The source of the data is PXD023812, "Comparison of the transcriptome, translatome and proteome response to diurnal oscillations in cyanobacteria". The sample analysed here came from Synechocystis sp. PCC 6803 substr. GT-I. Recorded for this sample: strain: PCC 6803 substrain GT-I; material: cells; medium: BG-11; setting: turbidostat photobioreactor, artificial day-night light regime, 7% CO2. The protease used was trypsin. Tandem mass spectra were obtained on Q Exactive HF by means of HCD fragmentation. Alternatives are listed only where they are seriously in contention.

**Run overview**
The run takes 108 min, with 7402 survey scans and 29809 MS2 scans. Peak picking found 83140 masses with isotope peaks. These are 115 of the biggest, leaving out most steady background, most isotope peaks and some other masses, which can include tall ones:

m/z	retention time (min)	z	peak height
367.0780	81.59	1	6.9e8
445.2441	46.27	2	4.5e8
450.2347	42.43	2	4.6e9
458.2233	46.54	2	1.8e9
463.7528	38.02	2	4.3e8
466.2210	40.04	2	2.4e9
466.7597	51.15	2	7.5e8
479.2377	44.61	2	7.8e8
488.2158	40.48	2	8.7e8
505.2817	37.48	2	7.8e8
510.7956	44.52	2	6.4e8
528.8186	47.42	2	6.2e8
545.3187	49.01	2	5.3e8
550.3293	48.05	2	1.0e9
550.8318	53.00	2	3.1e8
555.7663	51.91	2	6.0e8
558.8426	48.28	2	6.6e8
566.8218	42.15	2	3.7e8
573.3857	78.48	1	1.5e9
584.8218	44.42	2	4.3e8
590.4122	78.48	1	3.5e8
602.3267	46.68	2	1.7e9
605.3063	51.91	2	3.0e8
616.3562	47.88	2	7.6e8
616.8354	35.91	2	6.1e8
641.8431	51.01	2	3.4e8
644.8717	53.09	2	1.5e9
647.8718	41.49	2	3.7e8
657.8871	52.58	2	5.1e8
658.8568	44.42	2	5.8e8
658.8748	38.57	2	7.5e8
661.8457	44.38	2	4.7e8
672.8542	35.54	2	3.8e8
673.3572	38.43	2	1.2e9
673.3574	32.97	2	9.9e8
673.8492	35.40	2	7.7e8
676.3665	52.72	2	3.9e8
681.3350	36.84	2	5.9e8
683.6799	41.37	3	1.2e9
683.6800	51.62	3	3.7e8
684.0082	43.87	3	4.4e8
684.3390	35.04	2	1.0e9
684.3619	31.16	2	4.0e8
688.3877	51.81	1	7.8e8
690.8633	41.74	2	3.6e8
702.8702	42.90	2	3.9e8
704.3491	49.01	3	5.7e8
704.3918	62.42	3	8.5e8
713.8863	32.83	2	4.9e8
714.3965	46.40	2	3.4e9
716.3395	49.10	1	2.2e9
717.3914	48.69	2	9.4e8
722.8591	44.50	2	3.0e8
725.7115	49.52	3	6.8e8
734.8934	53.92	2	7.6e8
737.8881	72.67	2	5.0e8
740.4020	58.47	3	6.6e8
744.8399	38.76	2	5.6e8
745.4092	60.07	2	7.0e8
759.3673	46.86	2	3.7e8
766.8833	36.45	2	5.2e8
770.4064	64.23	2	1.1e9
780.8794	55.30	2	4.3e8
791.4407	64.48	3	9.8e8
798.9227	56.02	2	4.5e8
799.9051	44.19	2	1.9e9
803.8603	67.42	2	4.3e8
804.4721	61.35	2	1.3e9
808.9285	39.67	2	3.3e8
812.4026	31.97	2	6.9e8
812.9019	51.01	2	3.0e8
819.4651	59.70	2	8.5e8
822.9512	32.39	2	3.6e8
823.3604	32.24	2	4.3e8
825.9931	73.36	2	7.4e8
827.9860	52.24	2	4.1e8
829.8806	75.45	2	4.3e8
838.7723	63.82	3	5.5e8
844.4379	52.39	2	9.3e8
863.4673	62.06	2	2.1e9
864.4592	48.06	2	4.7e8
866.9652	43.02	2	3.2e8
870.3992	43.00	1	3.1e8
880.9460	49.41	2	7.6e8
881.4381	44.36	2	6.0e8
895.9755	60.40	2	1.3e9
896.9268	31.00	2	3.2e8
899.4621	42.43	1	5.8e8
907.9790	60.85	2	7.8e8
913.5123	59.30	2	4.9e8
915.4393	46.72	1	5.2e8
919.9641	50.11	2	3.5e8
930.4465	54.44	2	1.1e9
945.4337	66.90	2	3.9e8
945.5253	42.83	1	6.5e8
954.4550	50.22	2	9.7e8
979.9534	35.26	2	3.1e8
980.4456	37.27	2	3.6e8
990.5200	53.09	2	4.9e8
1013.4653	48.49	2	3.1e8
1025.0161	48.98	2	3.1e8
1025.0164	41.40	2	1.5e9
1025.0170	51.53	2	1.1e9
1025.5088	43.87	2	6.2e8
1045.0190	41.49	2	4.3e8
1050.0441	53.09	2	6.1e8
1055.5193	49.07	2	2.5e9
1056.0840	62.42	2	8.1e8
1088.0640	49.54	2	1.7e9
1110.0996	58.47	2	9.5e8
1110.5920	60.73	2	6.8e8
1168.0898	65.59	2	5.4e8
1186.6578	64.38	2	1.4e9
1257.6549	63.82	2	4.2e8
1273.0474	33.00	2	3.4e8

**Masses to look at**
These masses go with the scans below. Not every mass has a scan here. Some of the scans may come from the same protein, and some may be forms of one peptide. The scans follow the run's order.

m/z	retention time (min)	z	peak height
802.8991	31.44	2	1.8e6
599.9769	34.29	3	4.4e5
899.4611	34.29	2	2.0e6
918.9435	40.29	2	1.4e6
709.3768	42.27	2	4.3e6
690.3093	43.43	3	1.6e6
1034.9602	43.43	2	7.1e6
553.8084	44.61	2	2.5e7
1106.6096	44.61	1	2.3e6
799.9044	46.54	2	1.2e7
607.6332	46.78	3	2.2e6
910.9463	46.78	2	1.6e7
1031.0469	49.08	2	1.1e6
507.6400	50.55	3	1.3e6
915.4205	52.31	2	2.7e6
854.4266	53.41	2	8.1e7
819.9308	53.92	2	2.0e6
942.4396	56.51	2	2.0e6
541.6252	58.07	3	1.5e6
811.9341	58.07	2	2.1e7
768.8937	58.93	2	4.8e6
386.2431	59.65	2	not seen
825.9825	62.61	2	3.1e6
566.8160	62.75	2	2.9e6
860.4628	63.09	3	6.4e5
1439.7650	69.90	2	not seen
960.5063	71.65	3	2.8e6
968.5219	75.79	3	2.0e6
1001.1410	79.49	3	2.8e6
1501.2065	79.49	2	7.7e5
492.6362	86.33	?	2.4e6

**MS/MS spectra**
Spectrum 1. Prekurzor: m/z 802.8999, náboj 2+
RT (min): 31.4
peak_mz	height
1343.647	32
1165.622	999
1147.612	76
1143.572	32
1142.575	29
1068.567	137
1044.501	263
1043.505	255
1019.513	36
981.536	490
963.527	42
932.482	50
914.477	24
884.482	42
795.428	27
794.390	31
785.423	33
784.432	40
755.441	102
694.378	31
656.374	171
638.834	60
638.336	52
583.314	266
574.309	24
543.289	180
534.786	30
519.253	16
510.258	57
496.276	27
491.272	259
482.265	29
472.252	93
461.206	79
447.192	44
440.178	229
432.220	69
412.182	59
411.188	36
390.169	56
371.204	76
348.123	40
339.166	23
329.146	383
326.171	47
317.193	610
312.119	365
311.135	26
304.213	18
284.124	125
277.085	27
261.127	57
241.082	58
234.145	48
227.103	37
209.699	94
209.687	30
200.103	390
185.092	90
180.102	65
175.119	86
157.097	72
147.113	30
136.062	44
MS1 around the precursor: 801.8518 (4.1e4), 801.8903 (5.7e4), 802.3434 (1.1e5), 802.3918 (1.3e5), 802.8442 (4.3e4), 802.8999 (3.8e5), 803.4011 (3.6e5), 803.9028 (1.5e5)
Identified fragments:
m/z 147.113: y1+
m/z 157.097: int(PS-CO)
m/z 185.092: int(PS)
m/z 200.103: int(AQ)
m/z 227.103: int(PE)
m/z 234.145: y2+
m/z 241.082: b2+
m/z 284.124: a3+
m/z 311.135: int(EAQ-H2O)
m/z 312.119: b3+
m/z 326.171: int(PEV)
m/z 329.146: int(EAQ)
m/z 371.204: y3+
m/z 411.188: int(PSPE)
m/z 412.182: a4+
m/z 440.178: b4+
m/z 472.252: y4+
m/z 482.265: y9-H2O++
m/z 491.272: y9++
m/z 510.258: int(PSPEV)
m/z 534.786: y10++
m/z 543.289: y5+
m/z 574.309: y11-H2O++
m/z 583.314: y11++
m/z 638.336: y12-H2O++
m/z 638.834: y12-NH3++
m/z 656.374: y6+
m/z 755.441: y7+
m/z 794.390: parent-NH3++
m/z 884.482: y8+
m/z 963.527: y9-H2O+
m/z 981.536: y9+
m/z 1044.501: b10-H2O+
m/z 1068.567: y10+
m/z 1147.612: y11-H2O+
m/z 1165.622: y11+
Likeliest peptide: [-17.0265]-QEAQPSPEVIATHSK (99%)
From: DNA topoisomerase 4 subunit A (parC, P73077)
Likely also present: IM[+15.9949]EAVPANQLC[+57.0215]GQR, charge 2, m/z 801.89; its peaks: y1+ 175.119, b2+ 261.127, b3+ 390.169, b4+ 461.206, y9+ 1043.505, y10+ 1142.575

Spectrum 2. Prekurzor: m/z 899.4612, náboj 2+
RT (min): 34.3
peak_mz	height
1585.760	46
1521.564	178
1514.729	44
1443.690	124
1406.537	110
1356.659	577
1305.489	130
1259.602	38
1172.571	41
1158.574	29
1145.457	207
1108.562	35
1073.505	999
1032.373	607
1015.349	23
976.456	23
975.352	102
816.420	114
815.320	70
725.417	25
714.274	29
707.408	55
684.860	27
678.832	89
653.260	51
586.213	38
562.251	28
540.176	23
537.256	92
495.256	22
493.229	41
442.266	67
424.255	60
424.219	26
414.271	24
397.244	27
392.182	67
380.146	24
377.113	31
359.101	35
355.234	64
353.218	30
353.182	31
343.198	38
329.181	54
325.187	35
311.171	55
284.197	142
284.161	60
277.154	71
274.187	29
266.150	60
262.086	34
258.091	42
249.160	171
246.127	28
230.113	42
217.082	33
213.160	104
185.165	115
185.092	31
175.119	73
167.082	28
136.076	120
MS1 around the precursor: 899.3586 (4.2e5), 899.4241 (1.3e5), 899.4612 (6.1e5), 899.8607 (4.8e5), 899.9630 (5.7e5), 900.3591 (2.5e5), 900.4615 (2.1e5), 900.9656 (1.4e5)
Identified fragments:
m/z 167.082: int(SP-H2O)
m/z 175.119: y1+
m/z 185.092: int(SP)
m/z 185.165: a2+
m/z 213.160: b2+
m/z 230.113: int(AAS)
m/z 258.091: int(PC[+57.0215])
m/z 266.150: int(PSV-H2O)
m/z 274.187: y2+
m/z 284.161: int(PSV)
m/z 284.197: b3+
m/z 343.198: int(IAAS)
m/z 355.234: b4+
m/z 414.271: a5+
m/z 424.255: b5-H2O+
m/z 442.266: b5+
m/z 537.256: y9++
m/z 678.832: y12++
m/z 707.408: b8-H2O+
m/z 725.417: b8+
m/z 816.420: y7+
m/z 976.456: y8+
m/z 1073.505: y9+
m/z 1172.571: y10+
m/z 1259.602: y11+
m/z 1356.659: y12+
m/z 1443.690: y13+
m/z 1514.729: y14+
m/z 1585.760: y15+
Likeliest peptide: VIAASPSVPC[+57.0215]PSTEQVR (99%)
From: Squalene-hopene-cyclase (shc, P73914)

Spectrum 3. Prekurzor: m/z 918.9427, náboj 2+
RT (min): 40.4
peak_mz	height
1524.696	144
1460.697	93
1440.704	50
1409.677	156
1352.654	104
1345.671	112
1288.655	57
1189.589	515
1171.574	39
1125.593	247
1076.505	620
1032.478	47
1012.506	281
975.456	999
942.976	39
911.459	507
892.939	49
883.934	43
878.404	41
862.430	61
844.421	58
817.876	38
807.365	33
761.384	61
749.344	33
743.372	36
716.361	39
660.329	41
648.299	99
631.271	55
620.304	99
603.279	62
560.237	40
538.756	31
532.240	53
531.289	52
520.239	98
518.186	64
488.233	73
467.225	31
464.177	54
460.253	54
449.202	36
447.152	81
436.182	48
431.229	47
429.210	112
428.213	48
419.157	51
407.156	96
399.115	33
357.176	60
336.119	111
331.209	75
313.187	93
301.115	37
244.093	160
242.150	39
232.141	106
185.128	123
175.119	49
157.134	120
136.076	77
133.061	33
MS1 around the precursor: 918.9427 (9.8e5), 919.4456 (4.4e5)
Identified fragments:
m/z 136.076: immonium Y
m/z 157.134: a2+
m/z 175.119: y1+
m/z 185.128: b2+
m/z 232.141: y2+
m/z 242.150: int(LQ)
m/z 244.093: int(QD)
m/z 301.115: int(QDG)
m/z 313.187: b3+
m/z 331.209: y3+
m/z 336.119: int(DGY)
m/z 357.176: int(LQD)
m/z 419.157: int(AM[+15.9949]EA)
m/z 428.213: b4+
m/z 449.202: int(DGYL)
m/z 460.253: y4+
m/z 464.177: int(QDGY)
m/z 467.225: b5-H2O+
m/z 488.233: y9++
m/z 531.289: y5+
m/z 538.756: y10++
m/z 620.304: a6+
m/z 631.271: b6-NH3+
m/z 648.299: b6+
m/z 660.329: y6+
m/z 743.372: b7-H2O+
m/z 761.384: b7+
m/z 807.365: y7+
m/z 817.876: y15-H2O++
m/z 844.421: b8-H2O+
m/z 862.430: b8+
m/z 878.404: y8+
m/z 911.459: y9-CH4SO+
m/z 975.456: y9+
m/z 1012.506: b10-H2O+
m/z 1076.505: y10+
m/z 1125.593: y11-CH4SO+
m/z 1171.574: y11-H2O+
m/z 1189.589: y11+
m/z 1288.655: y12-CH4SO+
m/z 1345.671: y13-CH4SO+
m/z 1352.654: y12+
m/z 1409.677: y13+
m/z 1460.697: y14-CH4SO+
m/z 1524.696: y14+
Likeliest peptide: ALQDGYLTPAM[+15.9949]EAEVGR (99%)
From: Slr1970 protein (slr1970, P74113)

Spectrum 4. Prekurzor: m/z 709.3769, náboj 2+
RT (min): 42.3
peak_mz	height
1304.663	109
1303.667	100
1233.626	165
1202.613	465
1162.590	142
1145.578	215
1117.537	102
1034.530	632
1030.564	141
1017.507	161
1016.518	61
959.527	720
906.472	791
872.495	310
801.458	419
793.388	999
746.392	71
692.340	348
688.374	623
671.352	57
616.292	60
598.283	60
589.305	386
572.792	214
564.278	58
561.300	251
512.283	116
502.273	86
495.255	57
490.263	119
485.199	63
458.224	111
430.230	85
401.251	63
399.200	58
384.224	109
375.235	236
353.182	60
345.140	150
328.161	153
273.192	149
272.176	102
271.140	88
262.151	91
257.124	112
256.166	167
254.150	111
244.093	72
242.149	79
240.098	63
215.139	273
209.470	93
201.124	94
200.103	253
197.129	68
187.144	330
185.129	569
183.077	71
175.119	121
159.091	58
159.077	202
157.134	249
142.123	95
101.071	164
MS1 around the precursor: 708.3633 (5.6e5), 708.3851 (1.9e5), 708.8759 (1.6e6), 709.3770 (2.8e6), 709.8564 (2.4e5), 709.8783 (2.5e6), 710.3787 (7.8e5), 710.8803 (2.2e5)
Identified fragments:
m/z 101.071: immonium Q
m/z 157.134: a2+
m/z 175.119: y1+
m/z 185.129: b2+
m/z 187.144: int(LT-CO)
m/z 197.129: int(LT-H2O)
m/z 200.103: int(AQ)
m/z 201.124: int(LS)
m/z 215.139: int(LT)
m/z 242.149: int(QL)
m/z 256.166: b3+
m/z 257.124: int(QQ)
m/z 262.151: y2+
m/z 271.140: int(AAQ)
m/z 328.161: int(AQQ)
m/z 375.235: y3+
m/z 384.224: b4+
m/z 399.200: int(AAQQ)
m/z 490.263: y4+
m/z 495.255: b5-NH3+
m/z 512.283: b5+
m/z 561.300: y5+
m/z 572.792: y10-H2O++
m/z 692.340: y6+
m/z 793.388: y7+
m/z 906.472: y8+
m/z 1016.518: y9-H2O+
m/z 1017.507: y9-NH3+
m/z 1034.530: y9+
m/z 1162.590: y10+
m/z 1233.626: y11+
m/z 1304.663: y12+
Likeliest peptide: LAAQQLTMADLSR (99%)
From: Cation or drug efflux system protein (slr2131, P73998)

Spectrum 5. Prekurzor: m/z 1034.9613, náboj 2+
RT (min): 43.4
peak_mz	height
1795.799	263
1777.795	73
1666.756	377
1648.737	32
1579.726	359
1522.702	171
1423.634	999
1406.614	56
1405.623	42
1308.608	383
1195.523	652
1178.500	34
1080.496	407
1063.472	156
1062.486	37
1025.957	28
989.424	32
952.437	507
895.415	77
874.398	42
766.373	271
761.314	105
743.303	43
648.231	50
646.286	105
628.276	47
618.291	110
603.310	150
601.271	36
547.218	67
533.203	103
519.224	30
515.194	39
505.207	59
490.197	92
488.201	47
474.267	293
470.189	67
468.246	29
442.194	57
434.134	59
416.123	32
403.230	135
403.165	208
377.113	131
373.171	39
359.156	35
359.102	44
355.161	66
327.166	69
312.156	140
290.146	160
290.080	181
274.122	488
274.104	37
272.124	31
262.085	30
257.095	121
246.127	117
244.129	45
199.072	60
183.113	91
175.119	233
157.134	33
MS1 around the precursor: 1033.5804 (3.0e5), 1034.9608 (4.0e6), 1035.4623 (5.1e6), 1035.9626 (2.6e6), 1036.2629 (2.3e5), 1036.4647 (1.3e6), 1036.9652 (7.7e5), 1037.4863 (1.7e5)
Identified fragments:
m/z 175.119: y1+
m/z 244.129: int(SGV)
m/z 246.127: a2+
m/z 262.085: int(C[+57.0215]E-CO)
m/z 272.124: int(GVD)
m/z 274.104: int(ESG)
m/z 274.122: b2+
m/z 290.080: int(C[+57.0215]E)
m/z 290.146: y2+
m/z 359.102: int(C[+57.0215]ES-H2O)
m/z 359.156: int(SGVD)
m/z 373.171: int(ESGV)
m/z 377.113: int(C[+57.0215]ES)
m/z 403.165: b3+
m/z 403.230: y3+
m/z 434.134: int(C[+57.0215]ESG)
m/z 474.267: y4+
m/z 490.197: b4+
m/z 519.224: a5+
m/z 547.218: b5+
m/z 603.310: y5+
m/z 618.291: a6+
m/z 628.276: b6-H2O+
m/z 646.286: b6+
m/z 743.303: b7-H2O+
m/z 761.314: b7+
m/z 766.373: y6+
m/z 874.398: b8+
m/z 895.415: y7+
m/z 952.437: y8+
m/z 989.424: b9+
m/z 1025.957: parent-H2O++
m/z 1062.486: y9-H2O+
m/z 1063.472: y9-NH3+
m/z 1080.496: y9+
m/z 1178.500: y10-NH3+
m/z 1195.523: y10+
m/z 1308.608: y11+
m/z 1405.623: y12-H2O+
m/z 1406.614: y12-NH3+
m/z 1423.634: y12+
m/z 1522.702: y13+
m/z 1579.726: y14+
m/z 1648.737: y15-H2O+
m/z 1666.756: y15+
m/z 1777.795: y16-H2O+
m/z 1795.799: y16+
Likeliest peptide: LC[+57.0215]ESGVDLDQGEYEALDR (99%)
From: Slr1970 protein (slr1970, P74113)

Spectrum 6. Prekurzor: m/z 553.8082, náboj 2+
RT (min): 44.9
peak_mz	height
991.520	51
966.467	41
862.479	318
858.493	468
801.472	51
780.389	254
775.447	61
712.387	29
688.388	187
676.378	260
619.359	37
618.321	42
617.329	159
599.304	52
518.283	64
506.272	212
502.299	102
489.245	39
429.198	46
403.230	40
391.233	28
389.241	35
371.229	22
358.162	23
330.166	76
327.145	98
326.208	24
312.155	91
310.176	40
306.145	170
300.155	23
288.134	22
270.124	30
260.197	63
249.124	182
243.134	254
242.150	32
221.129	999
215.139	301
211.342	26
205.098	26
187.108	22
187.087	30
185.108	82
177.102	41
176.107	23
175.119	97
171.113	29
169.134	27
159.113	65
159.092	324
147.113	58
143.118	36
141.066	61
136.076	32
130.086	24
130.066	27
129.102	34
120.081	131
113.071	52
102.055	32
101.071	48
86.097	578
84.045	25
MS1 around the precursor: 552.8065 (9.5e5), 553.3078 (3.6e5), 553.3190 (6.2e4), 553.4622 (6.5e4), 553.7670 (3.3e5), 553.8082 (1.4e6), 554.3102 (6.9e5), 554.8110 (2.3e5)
Identified fragments:
m/z 84.045: immonium E-H2O
m/z 86.097: immonium L/I
m/z 102.055: immonium E
m/z 120.081: immonium F
m/z 129.102: y1-H2O+
m/z 130.086: y1-NH3+
m/z 143.118: int(GL-CO)
m/z 147.113: y1+
m/z 171.113: int(GL)
m/z 177.102: int(FG-CO)
m/z 205.098: int(FG)
m/z 215.139: int(EI-CO)
m/z 221.129: a2+
m/z 242.150: int(GLA)
m/z 243.134: int(EI)
m/z 249.124: b2+
m/z 260.197: y2+
m/z 288.134: b3-H2O+
m/z 300.155: int(AVE)
m/z 306.145: b3+
m/z 358.162: int(VEE)
m/z 371.229: y3-H2O+
m/z 389.241: y3+
m/z 429.198: int(AVEE)
m/z 518.283: y4+
m/z 688.388: y6+
m/z 801.472: y7+
m/z 858.493: y8+
Likeliest peptide: TFGLAVEEIK (99%)
From: Soluble hydrogenase 42 kD subunit (sll1559, P74281)

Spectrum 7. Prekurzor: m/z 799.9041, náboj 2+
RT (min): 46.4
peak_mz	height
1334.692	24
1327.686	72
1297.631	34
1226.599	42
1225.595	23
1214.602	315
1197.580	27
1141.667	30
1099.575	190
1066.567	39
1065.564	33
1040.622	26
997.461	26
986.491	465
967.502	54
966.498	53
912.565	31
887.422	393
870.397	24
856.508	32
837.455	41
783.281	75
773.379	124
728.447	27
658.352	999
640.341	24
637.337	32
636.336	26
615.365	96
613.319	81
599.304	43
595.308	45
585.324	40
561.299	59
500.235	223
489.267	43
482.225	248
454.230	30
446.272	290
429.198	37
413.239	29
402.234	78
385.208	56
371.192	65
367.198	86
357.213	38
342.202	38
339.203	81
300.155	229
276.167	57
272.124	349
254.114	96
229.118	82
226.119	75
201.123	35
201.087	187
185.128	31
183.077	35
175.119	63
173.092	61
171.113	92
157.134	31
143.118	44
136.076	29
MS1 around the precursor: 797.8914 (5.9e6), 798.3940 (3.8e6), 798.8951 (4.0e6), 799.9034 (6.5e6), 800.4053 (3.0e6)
Identified fragments:
m/z 136.076: immonium Y
m/z 175.119: y1+
m/z 615.365: y5+
m/z 728.447: y6+
m/z 856.508: y7+
m/z 1334.692: y12+
Likeliest peptide: YTSGGNYQIPMVIR (90%)
From: Pyruvate dehydrogenase E1 beta subunit (pdhB, P73405)

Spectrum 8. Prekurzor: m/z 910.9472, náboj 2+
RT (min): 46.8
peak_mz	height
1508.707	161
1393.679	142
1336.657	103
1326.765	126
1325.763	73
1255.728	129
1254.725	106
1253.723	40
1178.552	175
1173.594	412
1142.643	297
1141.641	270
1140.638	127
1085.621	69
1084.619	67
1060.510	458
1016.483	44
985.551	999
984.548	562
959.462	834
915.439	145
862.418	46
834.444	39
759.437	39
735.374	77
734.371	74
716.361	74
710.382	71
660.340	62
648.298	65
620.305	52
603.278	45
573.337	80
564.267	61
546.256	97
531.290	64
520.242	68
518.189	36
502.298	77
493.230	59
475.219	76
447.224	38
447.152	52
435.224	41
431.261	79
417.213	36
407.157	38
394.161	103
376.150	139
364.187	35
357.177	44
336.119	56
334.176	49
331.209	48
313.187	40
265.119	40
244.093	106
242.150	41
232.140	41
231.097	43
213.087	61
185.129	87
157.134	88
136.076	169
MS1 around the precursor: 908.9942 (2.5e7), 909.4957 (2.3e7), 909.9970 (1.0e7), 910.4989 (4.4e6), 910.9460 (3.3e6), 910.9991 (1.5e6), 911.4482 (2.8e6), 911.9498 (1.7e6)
Relative to scan 3, this peptide measures about 15.99 Da lighter. The peaks in common include that scan's b2+, b3+, b6+, y2+, y3+ and y5+. Shifted by that mass: scan 3's y9+ to 959.462, y10+ to 1060.510, y11+ to 1173.594, y12+ to 1336.657, y13+ to 1393.679.
Identified fragments:
m/z 136.076: immonium Y
m/z 157.134: a2+
m/z 185.129: b2+
m/z 232.140: y2+
m/z 313.187: b3+
m/z 331.209: y3+
m/z 334.176: int(GYL)
m/z 336.119: int(DGY)
m/z 357.177: int(LQD)
m/z 435.224: int(GYLT)
m/z 531.290: y5+
m/z 620.305: a6+
m/z 648.298: b6+
m/z 959.462: y9+
m/z 1060.510: y10+
m/z 1173.594: y11+
m/z 1336.657: y12+
m/z 1393.679: y13+
m/z 1508.707: y14+
Likeliest peptide: ALQDGYLTPAMEAEVGR (99%)
From: Slr1970 protein (slr1970, P74113)

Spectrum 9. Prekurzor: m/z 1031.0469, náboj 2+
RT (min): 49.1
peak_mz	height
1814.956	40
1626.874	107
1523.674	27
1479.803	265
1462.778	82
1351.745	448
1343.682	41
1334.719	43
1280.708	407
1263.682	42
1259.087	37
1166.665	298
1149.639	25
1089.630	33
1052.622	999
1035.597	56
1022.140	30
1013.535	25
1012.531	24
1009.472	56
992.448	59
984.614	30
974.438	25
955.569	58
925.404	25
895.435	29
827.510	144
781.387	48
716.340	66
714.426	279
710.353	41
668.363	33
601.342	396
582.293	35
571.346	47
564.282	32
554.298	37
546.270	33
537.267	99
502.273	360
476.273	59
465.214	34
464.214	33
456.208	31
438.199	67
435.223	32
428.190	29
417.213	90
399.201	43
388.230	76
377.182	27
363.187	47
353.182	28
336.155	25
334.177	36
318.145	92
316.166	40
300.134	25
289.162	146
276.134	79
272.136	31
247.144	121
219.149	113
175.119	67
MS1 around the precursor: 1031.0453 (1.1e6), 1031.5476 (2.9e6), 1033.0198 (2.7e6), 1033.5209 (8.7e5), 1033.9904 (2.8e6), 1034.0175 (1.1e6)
Identified fragments:
m/z 175.119: y1+
m/z 219.149: a2+
m/z 247.144: b2+
m/z 272.136: y2-NH3+
m/z 276.134: int(FQ)
m/z 289.162: y2+
m/z 316.166: b3-H2O+
m/z 318.145: int(FST-H2O)
m/z 334.177: b3+
m/z 336.155: int(FST)
m/z 377.182: int(TFQ)
m/z 388.230: y3+
m/z 417.213: b4-H2O+
m/z 428.190: int(QANN)
m/z 435.223: b4+
m/z 464.214: int(STFQ)
m/z 502.273: y4+
m/z 554.298: a5+
m/z 564.282: b5-H2O+
m/z 582.293: b5+
m/z 601.342: y5+
m/z 710.353: b6+
m/z 714.426: y6+
m/z 781.387: b7+
m/z 827.510: y7+
m/z 895.435: b8+
m/z 955.569: y8+
m/z 992.448: b9-NH3+
m/z 1009.472: b9+
m/z 1035.597: y9-NH3+
m/z 1052.622: y9+
m/z 1149.639: y10-NH3+
m/z 1166.665: y10+
m/z 1263.682: y11-NH3+
m/z 1280.708: y11+
m/z 1334.719: y12-NH3+
m/z 1351.745: y12+
m/z 1462.778: y13-NH3+
m/z 1479.803: y13+
m/z 1626.874: y14+
m/z 1814.956: y16+
Likeliest peptide: VFSTFQANNPQLIVNVNR (99%)
From: Cation or drug efflux system protein (slr2131, P73998)

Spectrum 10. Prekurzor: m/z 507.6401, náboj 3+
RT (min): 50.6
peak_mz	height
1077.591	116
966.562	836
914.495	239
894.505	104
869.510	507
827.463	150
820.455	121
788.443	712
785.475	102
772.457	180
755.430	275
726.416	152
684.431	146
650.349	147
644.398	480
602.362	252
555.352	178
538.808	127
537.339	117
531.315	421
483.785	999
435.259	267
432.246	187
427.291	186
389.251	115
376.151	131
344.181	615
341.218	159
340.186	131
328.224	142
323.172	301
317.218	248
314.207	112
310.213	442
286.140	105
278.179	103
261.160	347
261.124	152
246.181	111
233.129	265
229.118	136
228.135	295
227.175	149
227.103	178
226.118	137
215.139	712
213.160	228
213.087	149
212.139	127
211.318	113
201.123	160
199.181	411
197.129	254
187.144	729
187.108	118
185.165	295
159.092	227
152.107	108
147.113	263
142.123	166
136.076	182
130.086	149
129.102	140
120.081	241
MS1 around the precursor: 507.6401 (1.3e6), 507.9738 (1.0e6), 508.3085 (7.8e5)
Identified fragments:
m/z 129.102: y1-H2O+
m/z 130.086: y1-NH3+
m/z 147.113: y1+
m/z 185.165: int(IV-CO)
m/z 187.144: a2+
m/z 197.129: b2-H2O+
m/z 213.160: int(IV)
m/z 215.139: b2+
m/z 226.118: int(QP)
m/z 228.135: int(VQ)
m/z 246.181: y2+
m/z 286.140: int(VDA)
m/z 310.213: b3-H2O+
m/z 314.207: int(TIV)
m/z 317.218: y3+
m/z 323.172: int(QPP)
m/z 328.224: b3+
m/z 341.218: int(IVQ)
m/z 427.291: b4+
m/z 432.246: y4+
m/z 435.259: y8++
m/z 483.785: y9++
m/z 531.315: y5+
m/z 537.339: b5-H2O+
m/z 538.808: y10-H2O++
m/z 555.352: b5+
m/z 644.398: y6+
m/z 650.349: int(PPQIVD)
m/z 755.430: y7-NH3+
m/z 772.457: y7+
m/z 869.510: y8+
m/z 966.562: y9+
m/z 1077.591: y10-NH3+
Likeliest peptide: LTIVQPPQIVDAVK (99%)
From: Pyruvate dehydrogenase E1 beta subunit (pdhB, P73405)

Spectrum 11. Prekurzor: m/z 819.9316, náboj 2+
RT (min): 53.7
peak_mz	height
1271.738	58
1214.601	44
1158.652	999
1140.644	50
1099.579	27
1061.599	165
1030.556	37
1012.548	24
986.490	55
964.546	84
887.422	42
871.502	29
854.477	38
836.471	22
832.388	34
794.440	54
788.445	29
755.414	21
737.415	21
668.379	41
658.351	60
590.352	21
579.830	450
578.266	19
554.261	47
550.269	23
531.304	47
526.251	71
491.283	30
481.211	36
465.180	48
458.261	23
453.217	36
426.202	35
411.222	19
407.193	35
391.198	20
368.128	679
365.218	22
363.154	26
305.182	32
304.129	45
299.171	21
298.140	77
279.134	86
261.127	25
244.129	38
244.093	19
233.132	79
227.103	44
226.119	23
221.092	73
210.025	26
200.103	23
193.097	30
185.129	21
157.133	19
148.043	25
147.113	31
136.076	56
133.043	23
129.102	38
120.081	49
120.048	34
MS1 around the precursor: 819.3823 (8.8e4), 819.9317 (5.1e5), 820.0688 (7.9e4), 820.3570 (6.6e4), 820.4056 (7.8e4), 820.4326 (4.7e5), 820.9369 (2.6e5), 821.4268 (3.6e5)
Identified fragments:
m/z 120.081: immonium F
m/z 129.102: y1-H2O+
m/z 136.076: immonium Y
m/z 147.113: y1+
m/z 193.097: a2+
m/z 221.092: b2+
m/z 233.132: int(M[+15.9949]I-CO)
m/z 261.127: int(M[+15.9949]I)
m/z 304.129: b3-CH4SO+
m/z 305.182: y3+
m/z 365.218: int(IPPG)
m/z 368.128: b3+
m/z 391.198: int(GFVS)
m/z 453.217: a4+
m/z 481.211: b4+
m/z 491.283: y5+
m/z 531.304: y11++
m/z 550.269: a5+
m/z 578.266: b5+
m/z 579.830: y12++
m/z 590.352: y6+
m/z 737.415: y7+
m/z 794.440: y8+
m/z 964.546: y10+
m/z 1061.599: y11+
m/z 1140.644: y12-H2O+
m/z 1158.652: y12+
m/z 1271.738: y13+
Likeliest peptide: GYM[+15.9949]IPPGLGFVSVSAK (99%)
From: Soluble hydrogenase 42 kD subunit (sll1559, P74281)

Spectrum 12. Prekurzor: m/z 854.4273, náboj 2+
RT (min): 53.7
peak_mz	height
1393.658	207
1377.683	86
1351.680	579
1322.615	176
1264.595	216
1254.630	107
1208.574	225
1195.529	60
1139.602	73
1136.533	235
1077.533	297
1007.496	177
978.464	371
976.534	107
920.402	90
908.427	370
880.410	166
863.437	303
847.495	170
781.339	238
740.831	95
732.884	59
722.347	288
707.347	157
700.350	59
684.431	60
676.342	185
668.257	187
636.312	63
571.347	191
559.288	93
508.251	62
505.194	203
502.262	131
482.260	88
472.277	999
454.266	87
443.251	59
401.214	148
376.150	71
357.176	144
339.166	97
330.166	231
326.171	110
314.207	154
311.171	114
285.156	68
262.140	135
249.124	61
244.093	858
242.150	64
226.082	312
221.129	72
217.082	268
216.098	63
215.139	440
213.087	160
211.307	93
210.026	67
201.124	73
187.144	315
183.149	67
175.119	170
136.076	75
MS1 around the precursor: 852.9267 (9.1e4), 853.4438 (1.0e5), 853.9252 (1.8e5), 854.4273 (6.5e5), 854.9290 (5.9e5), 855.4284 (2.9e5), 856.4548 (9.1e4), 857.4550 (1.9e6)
Identified fragments:
m/z 136.076: immonium Y
m/z 216.098: a2+
m/z 226.082: b2-H2O+
m/z 244.093: b2+
m/z 262.140: y2+
m/z 326.171: int(LPD)
m/z 339.166: b3-H2O+
m/z 357.176: b3+
m/z 376.150: int(PDY)
m/z 454.266: y4-H2O+
m/z 472.277: y4+
m/z 505.194: int(PDYE)
m/z 571.347: y5+
m/z 668.257: int(PDYEY)
m/z 676.342: y11++
m/z 684.431: y6+
m/z 732.884: y12++
m/z 781.339: int(PDYEYI)
m/z 847.495: y7+
m/z 976.534: y8+
m/z 1139.602: y9+
m/z 1254.630: y10+
m/z 1351.680: y11+
Likeliest peptide: ENLPDYEYIVPLDK (99%)
From: Pyruvate dehydrogenase E1 beta subunit (pdhB, P73405)
Likely also present: SEILQEVWGYTPER, charge 2, m/z 853.92; its peaks: y1+ 175.119, b2+ 217.082, b3+ 330.166, y3+ 401.214, b4+ 443.251, y4+ 502.262, b6+ 700.350, y6+ 722.347, y7+ 908.427, y8+ 1007.496, y9+ 1136.533, y10+ 1264.595, y11+ 1377.683

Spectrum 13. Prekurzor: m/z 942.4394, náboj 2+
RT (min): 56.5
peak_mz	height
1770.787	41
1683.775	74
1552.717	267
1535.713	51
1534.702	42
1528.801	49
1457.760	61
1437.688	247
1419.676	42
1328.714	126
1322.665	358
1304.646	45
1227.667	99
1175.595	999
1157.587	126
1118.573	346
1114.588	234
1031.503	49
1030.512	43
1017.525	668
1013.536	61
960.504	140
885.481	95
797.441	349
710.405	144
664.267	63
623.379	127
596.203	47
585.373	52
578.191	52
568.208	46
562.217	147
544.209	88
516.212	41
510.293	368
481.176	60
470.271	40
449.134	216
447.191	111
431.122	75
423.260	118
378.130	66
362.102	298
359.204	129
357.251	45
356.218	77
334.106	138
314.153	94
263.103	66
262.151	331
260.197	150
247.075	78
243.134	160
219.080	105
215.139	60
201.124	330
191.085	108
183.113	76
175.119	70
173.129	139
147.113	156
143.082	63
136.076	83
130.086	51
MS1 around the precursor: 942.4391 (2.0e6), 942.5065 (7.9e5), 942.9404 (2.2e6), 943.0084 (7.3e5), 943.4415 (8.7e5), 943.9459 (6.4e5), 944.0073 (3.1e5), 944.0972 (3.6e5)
Identified fragments:
m/z 130.086: y1-NH3+
m/z 136.076: immonium Y
m/z 147.113: y1+
m/z 173.129: a2+
m/z 183.113: b2-H2O+
m/z 191.085: int(SM-CO)
m/z 201.124: b2+
m/z 219.080: int(SM)
m/z 247.075: int(MD)
m/z 260.197: y2+
m/z 263.103: int(DF)
m/z 314.153: b3-H2O+
m/z 334.106: int(SMD)
m/z 362.102: int(MDD)
m/z 378.130: int(DDF)
m/z 423.260: y3+
m/z 447.191: b4+
m/z 449.134: int(SMDD)
m/z 510.293: y4+
m/z 544.209: b5-H2O+
m/z 562.217: b5+
m/z 623.379: y5+
m/z 710.405: y6+
m/z 797.441: y7+
m/z 960.504: y8+
m/z 1017.525: y9+
m/z 1118.573: y10+
m/z 1157.587: y11-H2O+
m/z 1175.595: y11+
m/z 1304.646: y12-H2O+
m/z 1322.665: y12+
m/z 1419.676: y13-H2O+
m/z 1437.688: y13+
m/z 1534.702: y14-H2O+
m/z 1535.713: y14-H2O+ M+1
m/z 1552.717: y14+
m/z 1770.787: y16+
Likeliest peptide: LSMDDFGTGYSSLSYLK (99%)
From: Uncharacterized protein sll1895 (sll1895, P74101)

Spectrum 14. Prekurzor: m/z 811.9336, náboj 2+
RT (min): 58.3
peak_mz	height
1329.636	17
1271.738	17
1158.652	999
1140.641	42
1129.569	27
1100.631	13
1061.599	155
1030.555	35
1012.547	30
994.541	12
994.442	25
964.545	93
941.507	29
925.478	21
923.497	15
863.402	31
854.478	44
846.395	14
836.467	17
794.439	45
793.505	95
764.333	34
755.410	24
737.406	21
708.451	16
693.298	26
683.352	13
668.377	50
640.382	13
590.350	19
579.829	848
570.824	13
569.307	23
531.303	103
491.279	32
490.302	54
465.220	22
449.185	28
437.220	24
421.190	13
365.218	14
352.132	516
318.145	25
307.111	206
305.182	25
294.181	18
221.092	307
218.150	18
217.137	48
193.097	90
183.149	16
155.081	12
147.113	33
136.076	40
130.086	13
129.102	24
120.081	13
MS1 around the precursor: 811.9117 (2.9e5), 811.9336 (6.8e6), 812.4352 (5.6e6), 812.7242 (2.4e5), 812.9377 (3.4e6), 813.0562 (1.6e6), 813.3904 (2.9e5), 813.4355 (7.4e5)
Against scan 11, the neutral mass is about 16.00 Da lighter. The peaks in common include that scan's y6+, y8+, y10+, y11+, y11++, y12+, y12++ and y13+. Shifted by that mass: scan 11's b3+ to 352.132, b4+ to 465.220.
Identified fragments:
m/z 120.081: immonium F
m/z 129.102: y1-H2O+
m/z 130.086: y1-NH3+
m/z 136.076: immonium Y
m/z 147.113: y1+
m/z 155.081: int(PG)
m/z 193.097: a2+
m/z 218.150: y2+
m/z 221.092: b2+
m/z 305.182: y3+
m/z 352.132: b3+
m/z 365.218: int(IPPG)
m/z 437.220: a4+
m/z 465.220: b4+
m/z 491.279: y5+
m/z 531.303: y11++
m/z 569.307: int(PPGLGF)
m/z 570.824: y12-H2O++
m/z 579.829: y12++
m/z 590.350: y6+
m/z 794.439: y8+
m/z 964.545: y10+
m/z 1061.599: y11+
m/z 1140.641: y12-H2O+
m/z 1158.652: y12+
m/z 1271.738: y13+
Likeliest peptide: GYMIPPGLGFVSVSAK (99%)
From: Soluble hydrogenase 42 kD subunit (sll1559, P74281)

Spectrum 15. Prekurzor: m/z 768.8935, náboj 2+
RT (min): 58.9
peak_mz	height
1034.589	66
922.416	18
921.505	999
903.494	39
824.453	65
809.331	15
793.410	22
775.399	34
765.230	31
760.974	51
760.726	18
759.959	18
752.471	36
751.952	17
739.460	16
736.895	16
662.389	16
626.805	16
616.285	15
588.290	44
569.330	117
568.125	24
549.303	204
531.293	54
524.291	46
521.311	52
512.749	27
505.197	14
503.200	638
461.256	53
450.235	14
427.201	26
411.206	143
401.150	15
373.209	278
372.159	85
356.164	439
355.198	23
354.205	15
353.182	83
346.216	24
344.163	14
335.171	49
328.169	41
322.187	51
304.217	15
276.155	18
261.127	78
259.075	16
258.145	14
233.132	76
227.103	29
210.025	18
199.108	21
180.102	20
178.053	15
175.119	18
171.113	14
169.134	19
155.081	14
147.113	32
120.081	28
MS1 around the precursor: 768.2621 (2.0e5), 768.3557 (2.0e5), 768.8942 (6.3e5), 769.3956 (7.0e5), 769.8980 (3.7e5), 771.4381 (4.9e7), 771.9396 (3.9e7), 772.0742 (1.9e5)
Identified fragments:
m/z 147.113: y1+
m/z 155.081: int(PG)
m/z 171.113: int(PT-CO)
m/z 199.108: int(PT)
m/z 227.103: int(PE)
m/z 233.132: int(LM[+15.9949]-CO)
m/z 258.145: y2-H2O+
m/z 261.127: int(LM[+15.9949])
m/z 276.155: y2+
m/z 328.169: a3+
m/z 353.182: int(PGPT)
m/z 355.198: y3-H2O+
m/z 356.164: b3+
m/z 373.209: y3+
m/z 450.235: int(PGPTP)
m/z 461.256: y9++
m/z 503.200: b4+
m/z 549.303: int(PGPTPV)
m/z 569.330: y5+
m/z 588.290: a5+
m/z 616.285: b5+
m/z 736.895: parent-CH4SO++
m/z 824.453: y8+
m/z 903.494: y9-H2O+
m/z 921.505: y9+
m/z 1034.589: y10+
Likeliest peptide: [-17.0265]-QMLM[+15.9949]IPGPTPVPEK (65%); alternatively [-17.0265]-QM[+15.9949]LMIPGPTPVPEK (35%)
From: Soluble hydrogenase 42 kD subunit (sll1559, P74281)

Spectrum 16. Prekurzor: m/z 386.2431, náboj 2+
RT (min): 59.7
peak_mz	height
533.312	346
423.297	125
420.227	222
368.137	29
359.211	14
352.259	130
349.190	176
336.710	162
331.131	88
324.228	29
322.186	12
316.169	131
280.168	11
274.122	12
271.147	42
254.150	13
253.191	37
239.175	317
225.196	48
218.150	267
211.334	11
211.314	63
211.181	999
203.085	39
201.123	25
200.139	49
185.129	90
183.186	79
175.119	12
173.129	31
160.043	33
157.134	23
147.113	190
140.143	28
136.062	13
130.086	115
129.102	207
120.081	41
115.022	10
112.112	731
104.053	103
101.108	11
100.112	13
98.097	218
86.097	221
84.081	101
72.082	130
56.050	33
Identified fragments:
m/z 72.082: immonium V
m/z 84.081: immonium K-NH3
m/z 86.097: immonium L/I
m/z 98.097: a1+
m/z 101.108: immonium K
m/z 104.053: immonium M
m/z 129.102: y1-H2O+
m/z 130.086: y1-NH3+
m/z 147.113: y1+
m/z 157.134: int(LA-CO)
m/z 185.129: int(LA)
m/z 200.139: y2-H2O+
m/z 201.123: y2-NH3+
m/z 203.085: int(AM)
m/z 211.181: a2+
m/z 218.150: y2+
m/z 239.175: b2+
m/z 274.122: int(AMA)
m/z 316.169: int(LAM)
m/z 349.190: y3+
m/z 352.259: b3+
m/z 420.227: y4+
m/z 423.297: b4+
m/z 533.312: y5+
Likeliest peptide: [+26.0157]-VLLAMAK (85%); alternatively other (15%)
From: Soluble hydrogenase 42 kD subunit (sll1559, P74281)

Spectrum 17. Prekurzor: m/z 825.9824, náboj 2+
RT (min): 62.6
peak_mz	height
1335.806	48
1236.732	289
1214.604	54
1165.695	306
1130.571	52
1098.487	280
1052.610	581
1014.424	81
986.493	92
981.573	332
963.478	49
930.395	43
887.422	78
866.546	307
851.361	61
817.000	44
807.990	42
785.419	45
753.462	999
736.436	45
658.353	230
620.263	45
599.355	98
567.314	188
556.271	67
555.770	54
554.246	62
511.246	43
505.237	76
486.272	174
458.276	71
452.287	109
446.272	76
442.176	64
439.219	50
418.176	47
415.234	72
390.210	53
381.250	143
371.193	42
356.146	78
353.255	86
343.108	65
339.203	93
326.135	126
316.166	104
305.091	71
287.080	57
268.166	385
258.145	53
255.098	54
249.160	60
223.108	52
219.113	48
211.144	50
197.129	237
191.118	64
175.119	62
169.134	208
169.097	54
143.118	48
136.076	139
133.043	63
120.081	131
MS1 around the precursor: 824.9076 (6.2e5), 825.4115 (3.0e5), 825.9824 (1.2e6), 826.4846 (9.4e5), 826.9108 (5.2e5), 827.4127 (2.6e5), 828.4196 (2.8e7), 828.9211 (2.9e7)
Identified fragments:
m/z 120.081: immonium F
m/z 169.134: int(PV-CO)
m/z 175.119: y1+
m/z 191.118: a2+
m/z 197.129: int(PV)
m/z 211.144: int(IP)
m/z 219.113: b2+
m/z 268.166: int(PVA)
m/z 316.166: b3+
m/z 371.193: int(AIAD)
m/z 381.250: int(PVAI)
m/z 415.234: b4+
m/z 446.272: y4+
m/z 452.287: int(PVAIA)
m/z 458.276: a5+
m/z 486.272: b5+
m/z 567.314: int(PVAIAD)
m/z 599.355: b6+
m/z 736.436: y7-NH3+
m/z 753.462: y7+
m/z 785.419: b8+
m/z 866.546: y8+
m/z 981.573: y9+
m/z 1052.610: y10+
m/z 1165.695: y11+
m/z 1236.732: y12+
m/z 1335.806: y13+
Likeliest peptide: AFPVAIADIPPLAVTR (99%)
From: DNA topoisomerase 4 subunit A (parC, P73077)

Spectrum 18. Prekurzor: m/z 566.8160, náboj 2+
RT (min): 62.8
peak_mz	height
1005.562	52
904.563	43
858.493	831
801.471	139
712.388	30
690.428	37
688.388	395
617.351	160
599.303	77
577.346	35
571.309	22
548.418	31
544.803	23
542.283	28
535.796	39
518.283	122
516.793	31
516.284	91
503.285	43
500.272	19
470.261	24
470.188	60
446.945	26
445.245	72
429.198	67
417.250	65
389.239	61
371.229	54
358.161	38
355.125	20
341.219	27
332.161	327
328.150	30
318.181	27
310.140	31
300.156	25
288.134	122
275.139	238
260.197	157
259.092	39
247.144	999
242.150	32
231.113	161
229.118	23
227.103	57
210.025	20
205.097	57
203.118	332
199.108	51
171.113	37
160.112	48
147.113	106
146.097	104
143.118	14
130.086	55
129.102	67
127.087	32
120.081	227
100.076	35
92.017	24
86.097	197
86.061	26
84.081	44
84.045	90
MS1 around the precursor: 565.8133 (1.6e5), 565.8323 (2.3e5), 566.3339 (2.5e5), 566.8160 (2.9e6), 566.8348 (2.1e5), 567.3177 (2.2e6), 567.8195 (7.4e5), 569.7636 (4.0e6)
Compared with scan 6, this peptide measures about 26.02 Da heavier. Shared peaks include that scan's y1+, y2+, y3+, y4+, y6+, y7+ and y8+. Moved by the same mass: scan 6's b2+ to 275.139, b3+ to 332.161.
Identified fragments:
m/z 84.045: immonium E-H2O
m/z 84.081: immonium K-NH3
m/z 86.097: immonium L/I
m/z 100.076: a1+
m/z 120.081: immonium F
m/z 129.102: y1-H2O+
m/z 130.086: y1-NH3+
m/z 143.118: int(GL-CO)
m/z 147.113: y1+
m/z 171.113: int(GL)
m/z 205.097: int(FG)
m/z 229.118: int(VE)
m/z 242.150: int(GLA)
m/z 247.144: a2+
m/z 259.092: int(EE)
m/z 260.197: y2+
m/z 275.139: b2+
m/z 300.156: int(AVE)
m/z 318.181: int(FGL)
m/z 332.161: b3+
m/z 341.219: int(GLAV)
m/z 358.161: int(VEE)
m/z 371.229: y3-H2O+
m/z 389.239: y3+
m/z 417.250: a4+
m/z 429.198: int(AVEE)
m/z 445.245: b4+
m/z 500.272: y4-H2O+
m/z 503.285: y9++
m/z 516.284: b5+
m/z 518.283: y4+
m/z 617.351: y5+
m/z 688.388: y6+
m/z 801.471: y7+
m/z 858.493: y8+
m/z 1005.562: y9+
Likeliest peptide: [+26.0157]-TFGLAVEEIK (85%); alternatively other (15%)
From: Soluble hydrogenase 42 kD subunit (sll1559, P74281)

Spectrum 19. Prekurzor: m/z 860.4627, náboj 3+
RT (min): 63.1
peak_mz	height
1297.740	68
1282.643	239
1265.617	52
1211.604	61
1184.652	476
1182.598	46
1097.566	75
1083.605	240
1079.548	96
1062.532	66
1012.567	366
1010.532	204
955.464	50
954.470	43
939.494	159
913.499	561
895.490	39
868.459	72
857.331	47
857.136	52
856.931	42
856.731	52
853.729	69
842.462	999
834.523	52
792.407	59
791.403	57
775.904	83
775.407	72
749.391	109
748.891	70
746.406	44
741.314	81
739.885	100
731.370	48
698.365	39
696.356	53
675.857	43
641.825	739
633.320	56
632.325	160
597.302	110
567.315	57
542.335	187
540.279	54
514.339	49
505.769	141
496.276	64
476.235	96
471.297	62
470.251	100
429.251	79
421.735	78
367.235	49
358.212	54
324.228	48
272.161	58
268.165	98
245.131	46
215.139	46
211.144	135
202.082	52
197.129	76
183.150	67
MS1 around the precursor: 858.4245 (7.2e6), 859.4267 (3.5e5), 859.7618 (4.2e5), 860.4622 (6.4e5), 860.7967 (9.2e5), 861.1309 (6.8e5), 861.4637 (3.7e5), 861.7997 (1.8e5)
Identified fragments:
m/z 183.150: a2+
m/z 197.129: int(IT-H2O)
m/z 202.082: int(SN)
m/z 211.144: b2+
m/z 215.139: int(IT)
m/z 268.165: int(VAP)
m/z 272.161: int(TAV)
m/z 324.228: b3+
m/z 358.212: int(PLF)
m/z 367.235: int(PLGV)
m/z 421.735: y8++
m/z 429.251: int(PLFA)
m/z 471.297: b4+
m/z 476.235: y4+
m/z 496.276: int(PLGVE)
m/z 514.339: a5+
m/z 542.335: b5+
m/z 567.315: int(PLGVEA)
m/z 632.325: y6+
m/z 842.462: y8+
m/z 868.459: b8+
m/z 895.490: y9-H2O+
m/z 913.499: y9+
m/z 939.494: b9+
m/z 1010.532: b10+
m/z 1012.567: y10+
m/z 1079.548: b11-H2O+
m/z 1083.605: y11+
m/z 1097.566: b11+
m/z 1184.652: y12+
m/z 1211.604: b12+
m/z 1265.617: b13-NH3+
m/z 1282.643: b13+
m/z 1297.740: y13+
Likeliest peptide: LPLFAPDNAASNAITAVAPLGVEAEK (98%)
From: Soluble hydrogenase 42 kD subunit (sll1559, P74281)

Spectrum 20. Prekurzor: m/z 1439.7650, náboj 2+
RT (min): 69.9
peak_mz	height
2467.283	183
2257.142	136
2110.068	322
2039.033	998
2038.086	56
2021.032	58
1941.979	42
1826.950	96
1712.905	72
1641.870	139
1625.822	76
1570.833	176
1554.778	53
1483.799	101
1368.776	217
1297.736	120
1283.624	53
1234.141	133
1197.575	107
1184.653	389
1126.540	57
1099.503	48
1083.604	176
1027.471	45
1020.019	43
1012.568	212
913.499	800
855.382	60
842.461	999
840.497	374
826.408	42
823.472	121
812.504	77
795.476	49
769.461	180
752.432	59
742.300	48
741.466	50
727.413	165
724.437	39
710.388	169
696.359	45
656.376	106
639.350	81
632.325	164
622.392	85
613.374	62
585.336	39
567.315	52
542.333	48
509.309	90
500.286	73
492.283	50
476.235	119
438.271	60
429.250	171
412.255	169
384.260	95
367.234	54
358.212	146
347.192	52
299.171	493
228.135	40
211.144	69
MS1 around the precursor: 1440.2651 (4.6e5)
Against scan 19, the neutral mass is about 299.15 Da heavier. The peaks in common include that scan's y4+, y6+, y8+, y9+, y10+, y11+, y12+ and y13+.
Identified fragments:
m/z 211.144: int(LP)
m/z 228.135: int(LN)
m/z 299.171: b3+
m/z 347.192: y3+
m/z 358.212: int(PLF)
m/z 367.234: int(PLGV)
m/z 384.260: a4+
m/z 412.255: b4+
m/z 429.250: int(PLFA)
m/z 438.271: int(LNLP)
m/z 476.235: y4+
m/z 492.283: b5-NH3+
m/z 509.309: b5+
m/z 567.315: int(PLGVEA)
m/z 622.392: b6+
m/z 632.325: y6+
m/z 741.466: a7+
m/z 752.432: b7-NH3+
m/z 769.461: b7+
m/z 812.504: a8+
m/z 823.472: b8-NH3+
m/z 840.497: b8+
m/z 842.461: y8+
m/z 913.499: y9+
m/z 1012.568: y10+
m/z 1020.019: y21++
m/z 1083.604: y11+
m/z 1184.653: y12+
m/z 1234.141: y25++
m/z 1297.736: y13+
m/z 1368.776: y14+
m/z 1483.799: y15+
m/z 1570.833: y16+
m/z 1641.870: y17+
m/z 1712.905: y18+
m/z 1826.950: y19+
m/z 1941.979: y20+
m/z 2021.032: y21-H2O+
m/z 2039.033: y21+
m/z 2110.068: y22+
m/z 2257.142: y23+
m/z 2467.283: y25+
Likeliest peptide: ALNLPLFAPDNAASN[+0.9840]AITAVAPLGVEAEK (99%)
From: Soluble hydrogenase 42 kD subunit (sll1559, P74281)

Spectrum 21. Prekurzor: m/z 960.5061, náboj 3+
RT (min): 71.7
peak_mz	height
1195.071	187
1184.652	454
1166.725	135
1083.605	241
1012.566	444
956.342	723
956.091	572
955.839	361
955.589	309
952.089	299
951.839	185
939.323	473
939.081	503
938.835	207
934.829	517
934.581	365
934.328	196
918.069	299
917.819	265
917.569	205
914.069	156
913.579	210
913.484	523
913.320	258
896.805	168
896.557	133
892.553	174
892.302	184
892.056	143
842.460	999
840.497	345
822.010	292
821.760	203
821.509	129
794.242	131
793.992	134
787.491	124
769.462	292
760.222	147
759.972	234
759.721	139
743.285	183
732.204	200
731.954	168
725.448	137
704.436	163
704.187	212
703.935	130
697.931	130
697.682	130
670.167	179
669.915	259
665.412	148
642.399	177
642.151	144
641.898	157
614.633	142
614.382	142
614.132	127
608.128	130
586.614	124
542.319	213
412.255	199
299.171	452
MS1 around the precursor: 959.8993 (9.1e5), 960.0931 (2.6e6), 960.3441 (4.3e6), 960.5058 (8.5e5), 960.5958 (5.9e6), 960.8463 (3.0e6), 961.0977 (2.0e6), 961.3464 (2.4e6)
Against scan 20, this peptide measures about 0.98 Da heavier. Shared peaks include scan 20's b3+, b4+, b7+, b8+, y8+, y10+, y11+ and y12+.
Identified fragments:
m/z 299.171: b3+
m/z 412.255: b4+
m/z 769.462: b7+
m/z 840.497: b8+
m/z 842.460: y8+
m/z 1012.566: y10+
m/z 1083.605: y11+
m/z 1184.652: y12+
Likeliest peptide: ALNLPLFAPDN[+0.9840]AASN[+0.9840]AITAVAPLGVEAEK (80%); alternatively other (20%)
From: Soluble hydrogenase 42 kD subunit (sll1559, P74281), if the peptide is right

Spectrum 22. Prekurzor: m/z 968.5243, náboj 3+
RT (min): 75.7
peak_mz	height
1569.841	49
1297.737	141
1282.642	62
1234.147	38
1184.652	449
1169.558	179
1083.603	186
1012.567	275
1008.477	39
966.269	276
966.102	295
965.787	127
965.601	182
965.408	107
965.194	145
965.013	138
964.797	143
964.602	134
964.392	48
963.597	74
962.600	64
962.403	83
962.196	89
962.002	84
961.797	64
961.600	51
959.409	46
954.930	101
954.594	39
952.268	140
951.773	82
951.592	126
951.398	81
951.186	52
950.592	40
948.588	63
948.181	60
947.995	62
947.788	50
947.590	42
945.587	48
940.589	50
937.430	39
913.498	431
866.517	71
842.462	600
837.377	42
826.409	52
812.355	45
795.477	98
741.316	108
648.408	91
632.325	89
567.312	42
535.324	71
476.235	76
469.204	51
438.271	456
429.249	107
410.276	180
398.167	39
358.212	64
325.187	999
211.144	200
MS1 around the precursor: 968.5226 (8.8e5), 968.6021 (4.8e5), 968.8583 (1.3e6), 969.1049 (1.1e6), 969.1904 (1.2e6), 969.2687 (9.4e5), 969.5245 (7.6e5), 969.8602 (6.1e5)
Compared with scan 20, this peptide measures about 25.04 Da heavier. The peaks in common include scan 20's y4+, y6+, y8+, y9+, y10+, y11+, y12+ and y13+.
Identified fragments:
m/z 211.144: b2+
m/z 325.187: b3+
m/z 358.212: int(PLF)
m/z 398.167: int(APDN)
m/z 410.276: a4+
m/z 429.249: int(PLFA)
m/z 438.271: b4+
m/z 469.204: int(PDNAA)
m/z 476.235: y4+
m/z 535.324: b5+
m/z 567.312: int(PLGVEA)
m/z 632.325: y6+
m/z 648.408: b6+
m/z 795.477: b7+
m/z 842.462: y8+
m/z 866.517: b8+
m/z 913.498: y9+
m/z 962.002: y20-H2O++
m/z 1012.567: y10+
m/z 1083.603: y11+
m/z 1184.652: y12+
m/z 1297.737: y13+
m/z 1569.841: y16+
Likeliest peptide: [+26.0157]-ALNLPLFAPDNAASNAITAVAPLGVEAEK (90%)
From: Soluble hydrogenase 42 kD subunit (sll1559, P74281)

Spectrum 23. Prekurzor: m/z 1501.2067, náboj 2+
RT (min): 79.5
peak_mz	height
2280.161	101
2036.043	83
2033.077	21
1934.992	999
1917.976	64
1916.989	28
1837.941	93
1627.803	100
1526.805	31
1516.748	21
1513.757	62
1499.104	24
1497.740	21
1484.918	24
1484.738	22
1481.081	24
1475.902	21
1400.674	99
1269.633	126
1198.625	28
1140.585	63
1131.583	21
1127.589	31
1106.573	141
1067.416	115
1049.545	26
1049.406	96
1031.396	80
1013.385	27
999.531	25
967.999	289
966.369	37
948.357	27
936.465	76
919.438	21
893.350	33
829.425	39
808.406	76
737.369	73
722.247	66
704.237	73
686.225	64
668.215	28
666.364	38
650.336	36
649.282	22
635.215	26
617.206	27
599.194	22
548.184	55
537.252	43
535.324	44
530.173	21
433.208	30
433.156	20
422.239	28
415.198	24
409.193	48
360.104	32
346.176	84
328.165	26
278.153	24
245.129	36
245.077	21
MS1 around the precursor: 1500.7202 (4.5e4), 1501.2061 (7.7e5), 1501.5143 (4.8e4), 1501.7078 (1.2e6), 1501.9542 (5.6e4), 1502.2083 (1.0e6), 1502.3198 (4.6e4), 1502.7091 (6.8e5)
Identified fragments:
m/z 245.077: int(DE)
m/z 245.129: int(PF)
m/z 278.153: y2+
m/z 328.165: int(PFT-H2O)
m/z 346.176: int(PFT)
m/z 360.104: int(DED)
m/z 409.193: y3+
m/z 422.239: int(PPIN)
m/z 433.156: b4+
m/z 433.208: int(SPFT)
m/z 530.173: b5-H2O+
m/z 535.324: int(PPINL)
m/z 537.252: y4+
m/z 548.184: b5+
m/z 617.206: b6-H2O+
m/z 635.215: b6+
m/z 650.336: y5+
m/z 666.364: int(PPINLM)
m/z 704.237: b7-H2O+
m/z 722.247: b7+
m/z 737.369: y6+
m/z 808.406: y7+
m/z 919.438: y8-NH3+
m/z 936.465: y8+
m/z 948.357: b9-H2O+
m/z 966.369: b9+
m/z 967.999: y17++
m/z 1049.406: b10-H2O+
m/z 1049.545: y9+
m/z 1067.416: b10+
m/z 1106.573: y10+
m/z 1131.583: y20-H2O++
m/z 1140.585: y20++
m/z 1269.633: y11+
m/z 1400.674: y12+
m/z 1513.757: y13+
m/z 1627.803: y14+
m/z 1837.941: y16+
m/z 1916.989: y17-H2O+
m/z 1917.976: y17-NH3+
m/z 1934.992: y17+
m/z 2036.043: y18+
m/z 2280.161: y20+
Likeliest peptide: STDEDSSPFTPPINLMYGLQASLQMMK (99%)
From: Soluble hydrogenase 42 kD subunit (sll1559, P74281)

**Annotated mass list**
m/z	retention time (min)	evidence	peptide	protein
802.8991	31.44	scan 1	[-17.0265]-QEAQPSPEVIATHSK	parC
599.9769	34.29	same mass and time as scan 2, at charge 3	VIAASPSVPC[+57.0215]PSTEQVR	shc
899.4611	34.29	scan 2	VIAASPSVPC[+57.0215]PSTEQVR	shc
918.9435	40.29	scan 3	ALQDGYLTPAM[+15.9949]EAEVGR	Slr1970 protein (P74113)
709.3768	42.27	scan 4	LAAQQLTMADLSR	Cation or drug efflux system protein (P73998)
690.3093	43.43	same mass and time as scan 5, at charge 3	LC[+57.0215]ESGVDLDQGEYEALDR	Slr1970 protein (P74113)
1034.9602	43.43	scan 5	LC[+57.0215]ESGVDLDQGEYEALDR	Slr1970 protein (P74113)
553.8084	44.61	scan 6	TFGLAVEEIK	Soluble hydrogenase 42 kD subunit (P74281)
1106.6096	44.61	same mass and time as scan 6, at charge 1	TFGLAVEEIK	Soluble hydrogenase 42 kD subunit (P74281)
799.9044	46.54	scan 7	YTSGGNYQIPMVIR	pdhB
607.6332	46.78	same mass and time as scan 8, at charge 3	ALQDGYLTPAMEAEVGR	Slr1970 protein (P74113)
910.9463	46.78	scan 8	ALQDGYLTPAMEAEVGR	Slr1970 protein (P74113)
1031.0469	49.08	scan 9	VFSTFQANNPQLIVNVNR	Cation or drug efflux system protein (P73998)
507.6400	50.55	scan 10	LTIVQPPQIVDAVK	pdhB
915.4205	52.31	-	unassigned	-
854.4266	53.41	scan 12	ENLPDYEYIVPLDK	pdhB
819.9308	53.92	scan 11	GYM[+15.9949]IPPGLGFVSVSAK	Soluble hydrogenase 42 kD subunit (P74281)
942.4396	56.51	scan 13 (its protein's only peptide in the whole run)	LSMDDFGTGYSSLSYLK	sll1895 (rests on one peptide)
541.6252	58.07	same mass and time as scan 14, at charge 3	GYMIPPGLGFVSVSAK	Soluble hydrogenase 42 kD subunit (P74281)
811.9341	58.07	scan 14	GYMIPPGLGFVSVSAK	Soluble hydrogenase 42 kD subunit (P74281)
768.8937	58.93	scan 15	[-17.0265]-QMLM[+15.9949]IPGPTPVPEK (site uncertain)	Soluble hydrogenase 42 kD subunit (P74281)
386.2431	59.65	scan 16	[+26.0157]-VLLAMAK	Soluble hydrogenase 42 kD subunit (P74281)
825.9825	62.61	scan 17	AFPVAIADIPPLAVTR	parC
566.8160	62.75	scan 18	[+26.0157]-TFGLAVEEIK	Soluble hydrogenase 42 kD subunit (P74281)
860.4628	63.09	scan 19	LPLFAPDNAASNAITAVAPLGVEAEK	Soluble hydrogenase 42 kD subunit (P74281)
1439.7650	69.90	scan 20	ALNLPLFAPDNAASN[+0.9840]AITAVAPLGVEAEK	Soluble hydrogenase 42 kD subunit (P74281)
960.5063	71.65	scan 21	ALNLPLFAPDN[+0.9840]AASN[+0.9840]AITAVAPLGVEAEK (uncertain)	Soluble hydrogenase 42 kD subunit (P74281), if the peptide is right
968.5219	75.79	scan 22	[+26.0157]-ALNLPLFAPDNAASNAITAVAPLGVEAEK	Soluble hydrogenase 42 kD subunit (P74281)
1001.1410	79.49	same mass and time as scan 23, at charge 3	STDEDSSPFTPPINLMYGLQASLQMMK	Soluble hydrogenase 42 kD subunit (P74281)
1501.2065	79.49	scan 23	STDEDSSPFTPPINLMYGLQASLQMMK	Soluble hydrogenase 42 kD subunit (P74281)
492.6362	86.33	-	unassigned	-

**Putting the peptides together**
- Scans 1 and 17: 2 peptides of DNA topoisomerase 4 subunit A (parC, P73077). These scans cover residues 577-591 and 660-675 of its 920 residues.
- Scans 3, 5 and 8: 2 peptides of Slr1970 protein (slr1970, P74113). These scans cover residues 10-44 of its 173 residues.
- Scans 4 and 9: 2 peptides of Cation or drug efflux system protein (slr2131, P73998). These scans cover residues 195-207 and 714-731 of its 1061 residues.
- Scans 6, 11, 14, 15, 16, 18, 19, 20, 22 and 23: 7 peptides of Soluble hydrogenase 42 kD subunit (sll1559, P74281). These scans cover residues 5-25, 99-108, 195-210, 233-259 and 283-311 of its 384 residues. Scan 21 may belong here too.
- Scans 7, 10 and 12: 3 peptides of Pyruvate dehydrogenase E1 beta subunit (pdhB, P73405). These scans cover residues 103-116, 181-194 and 307-320 of its 324 residues.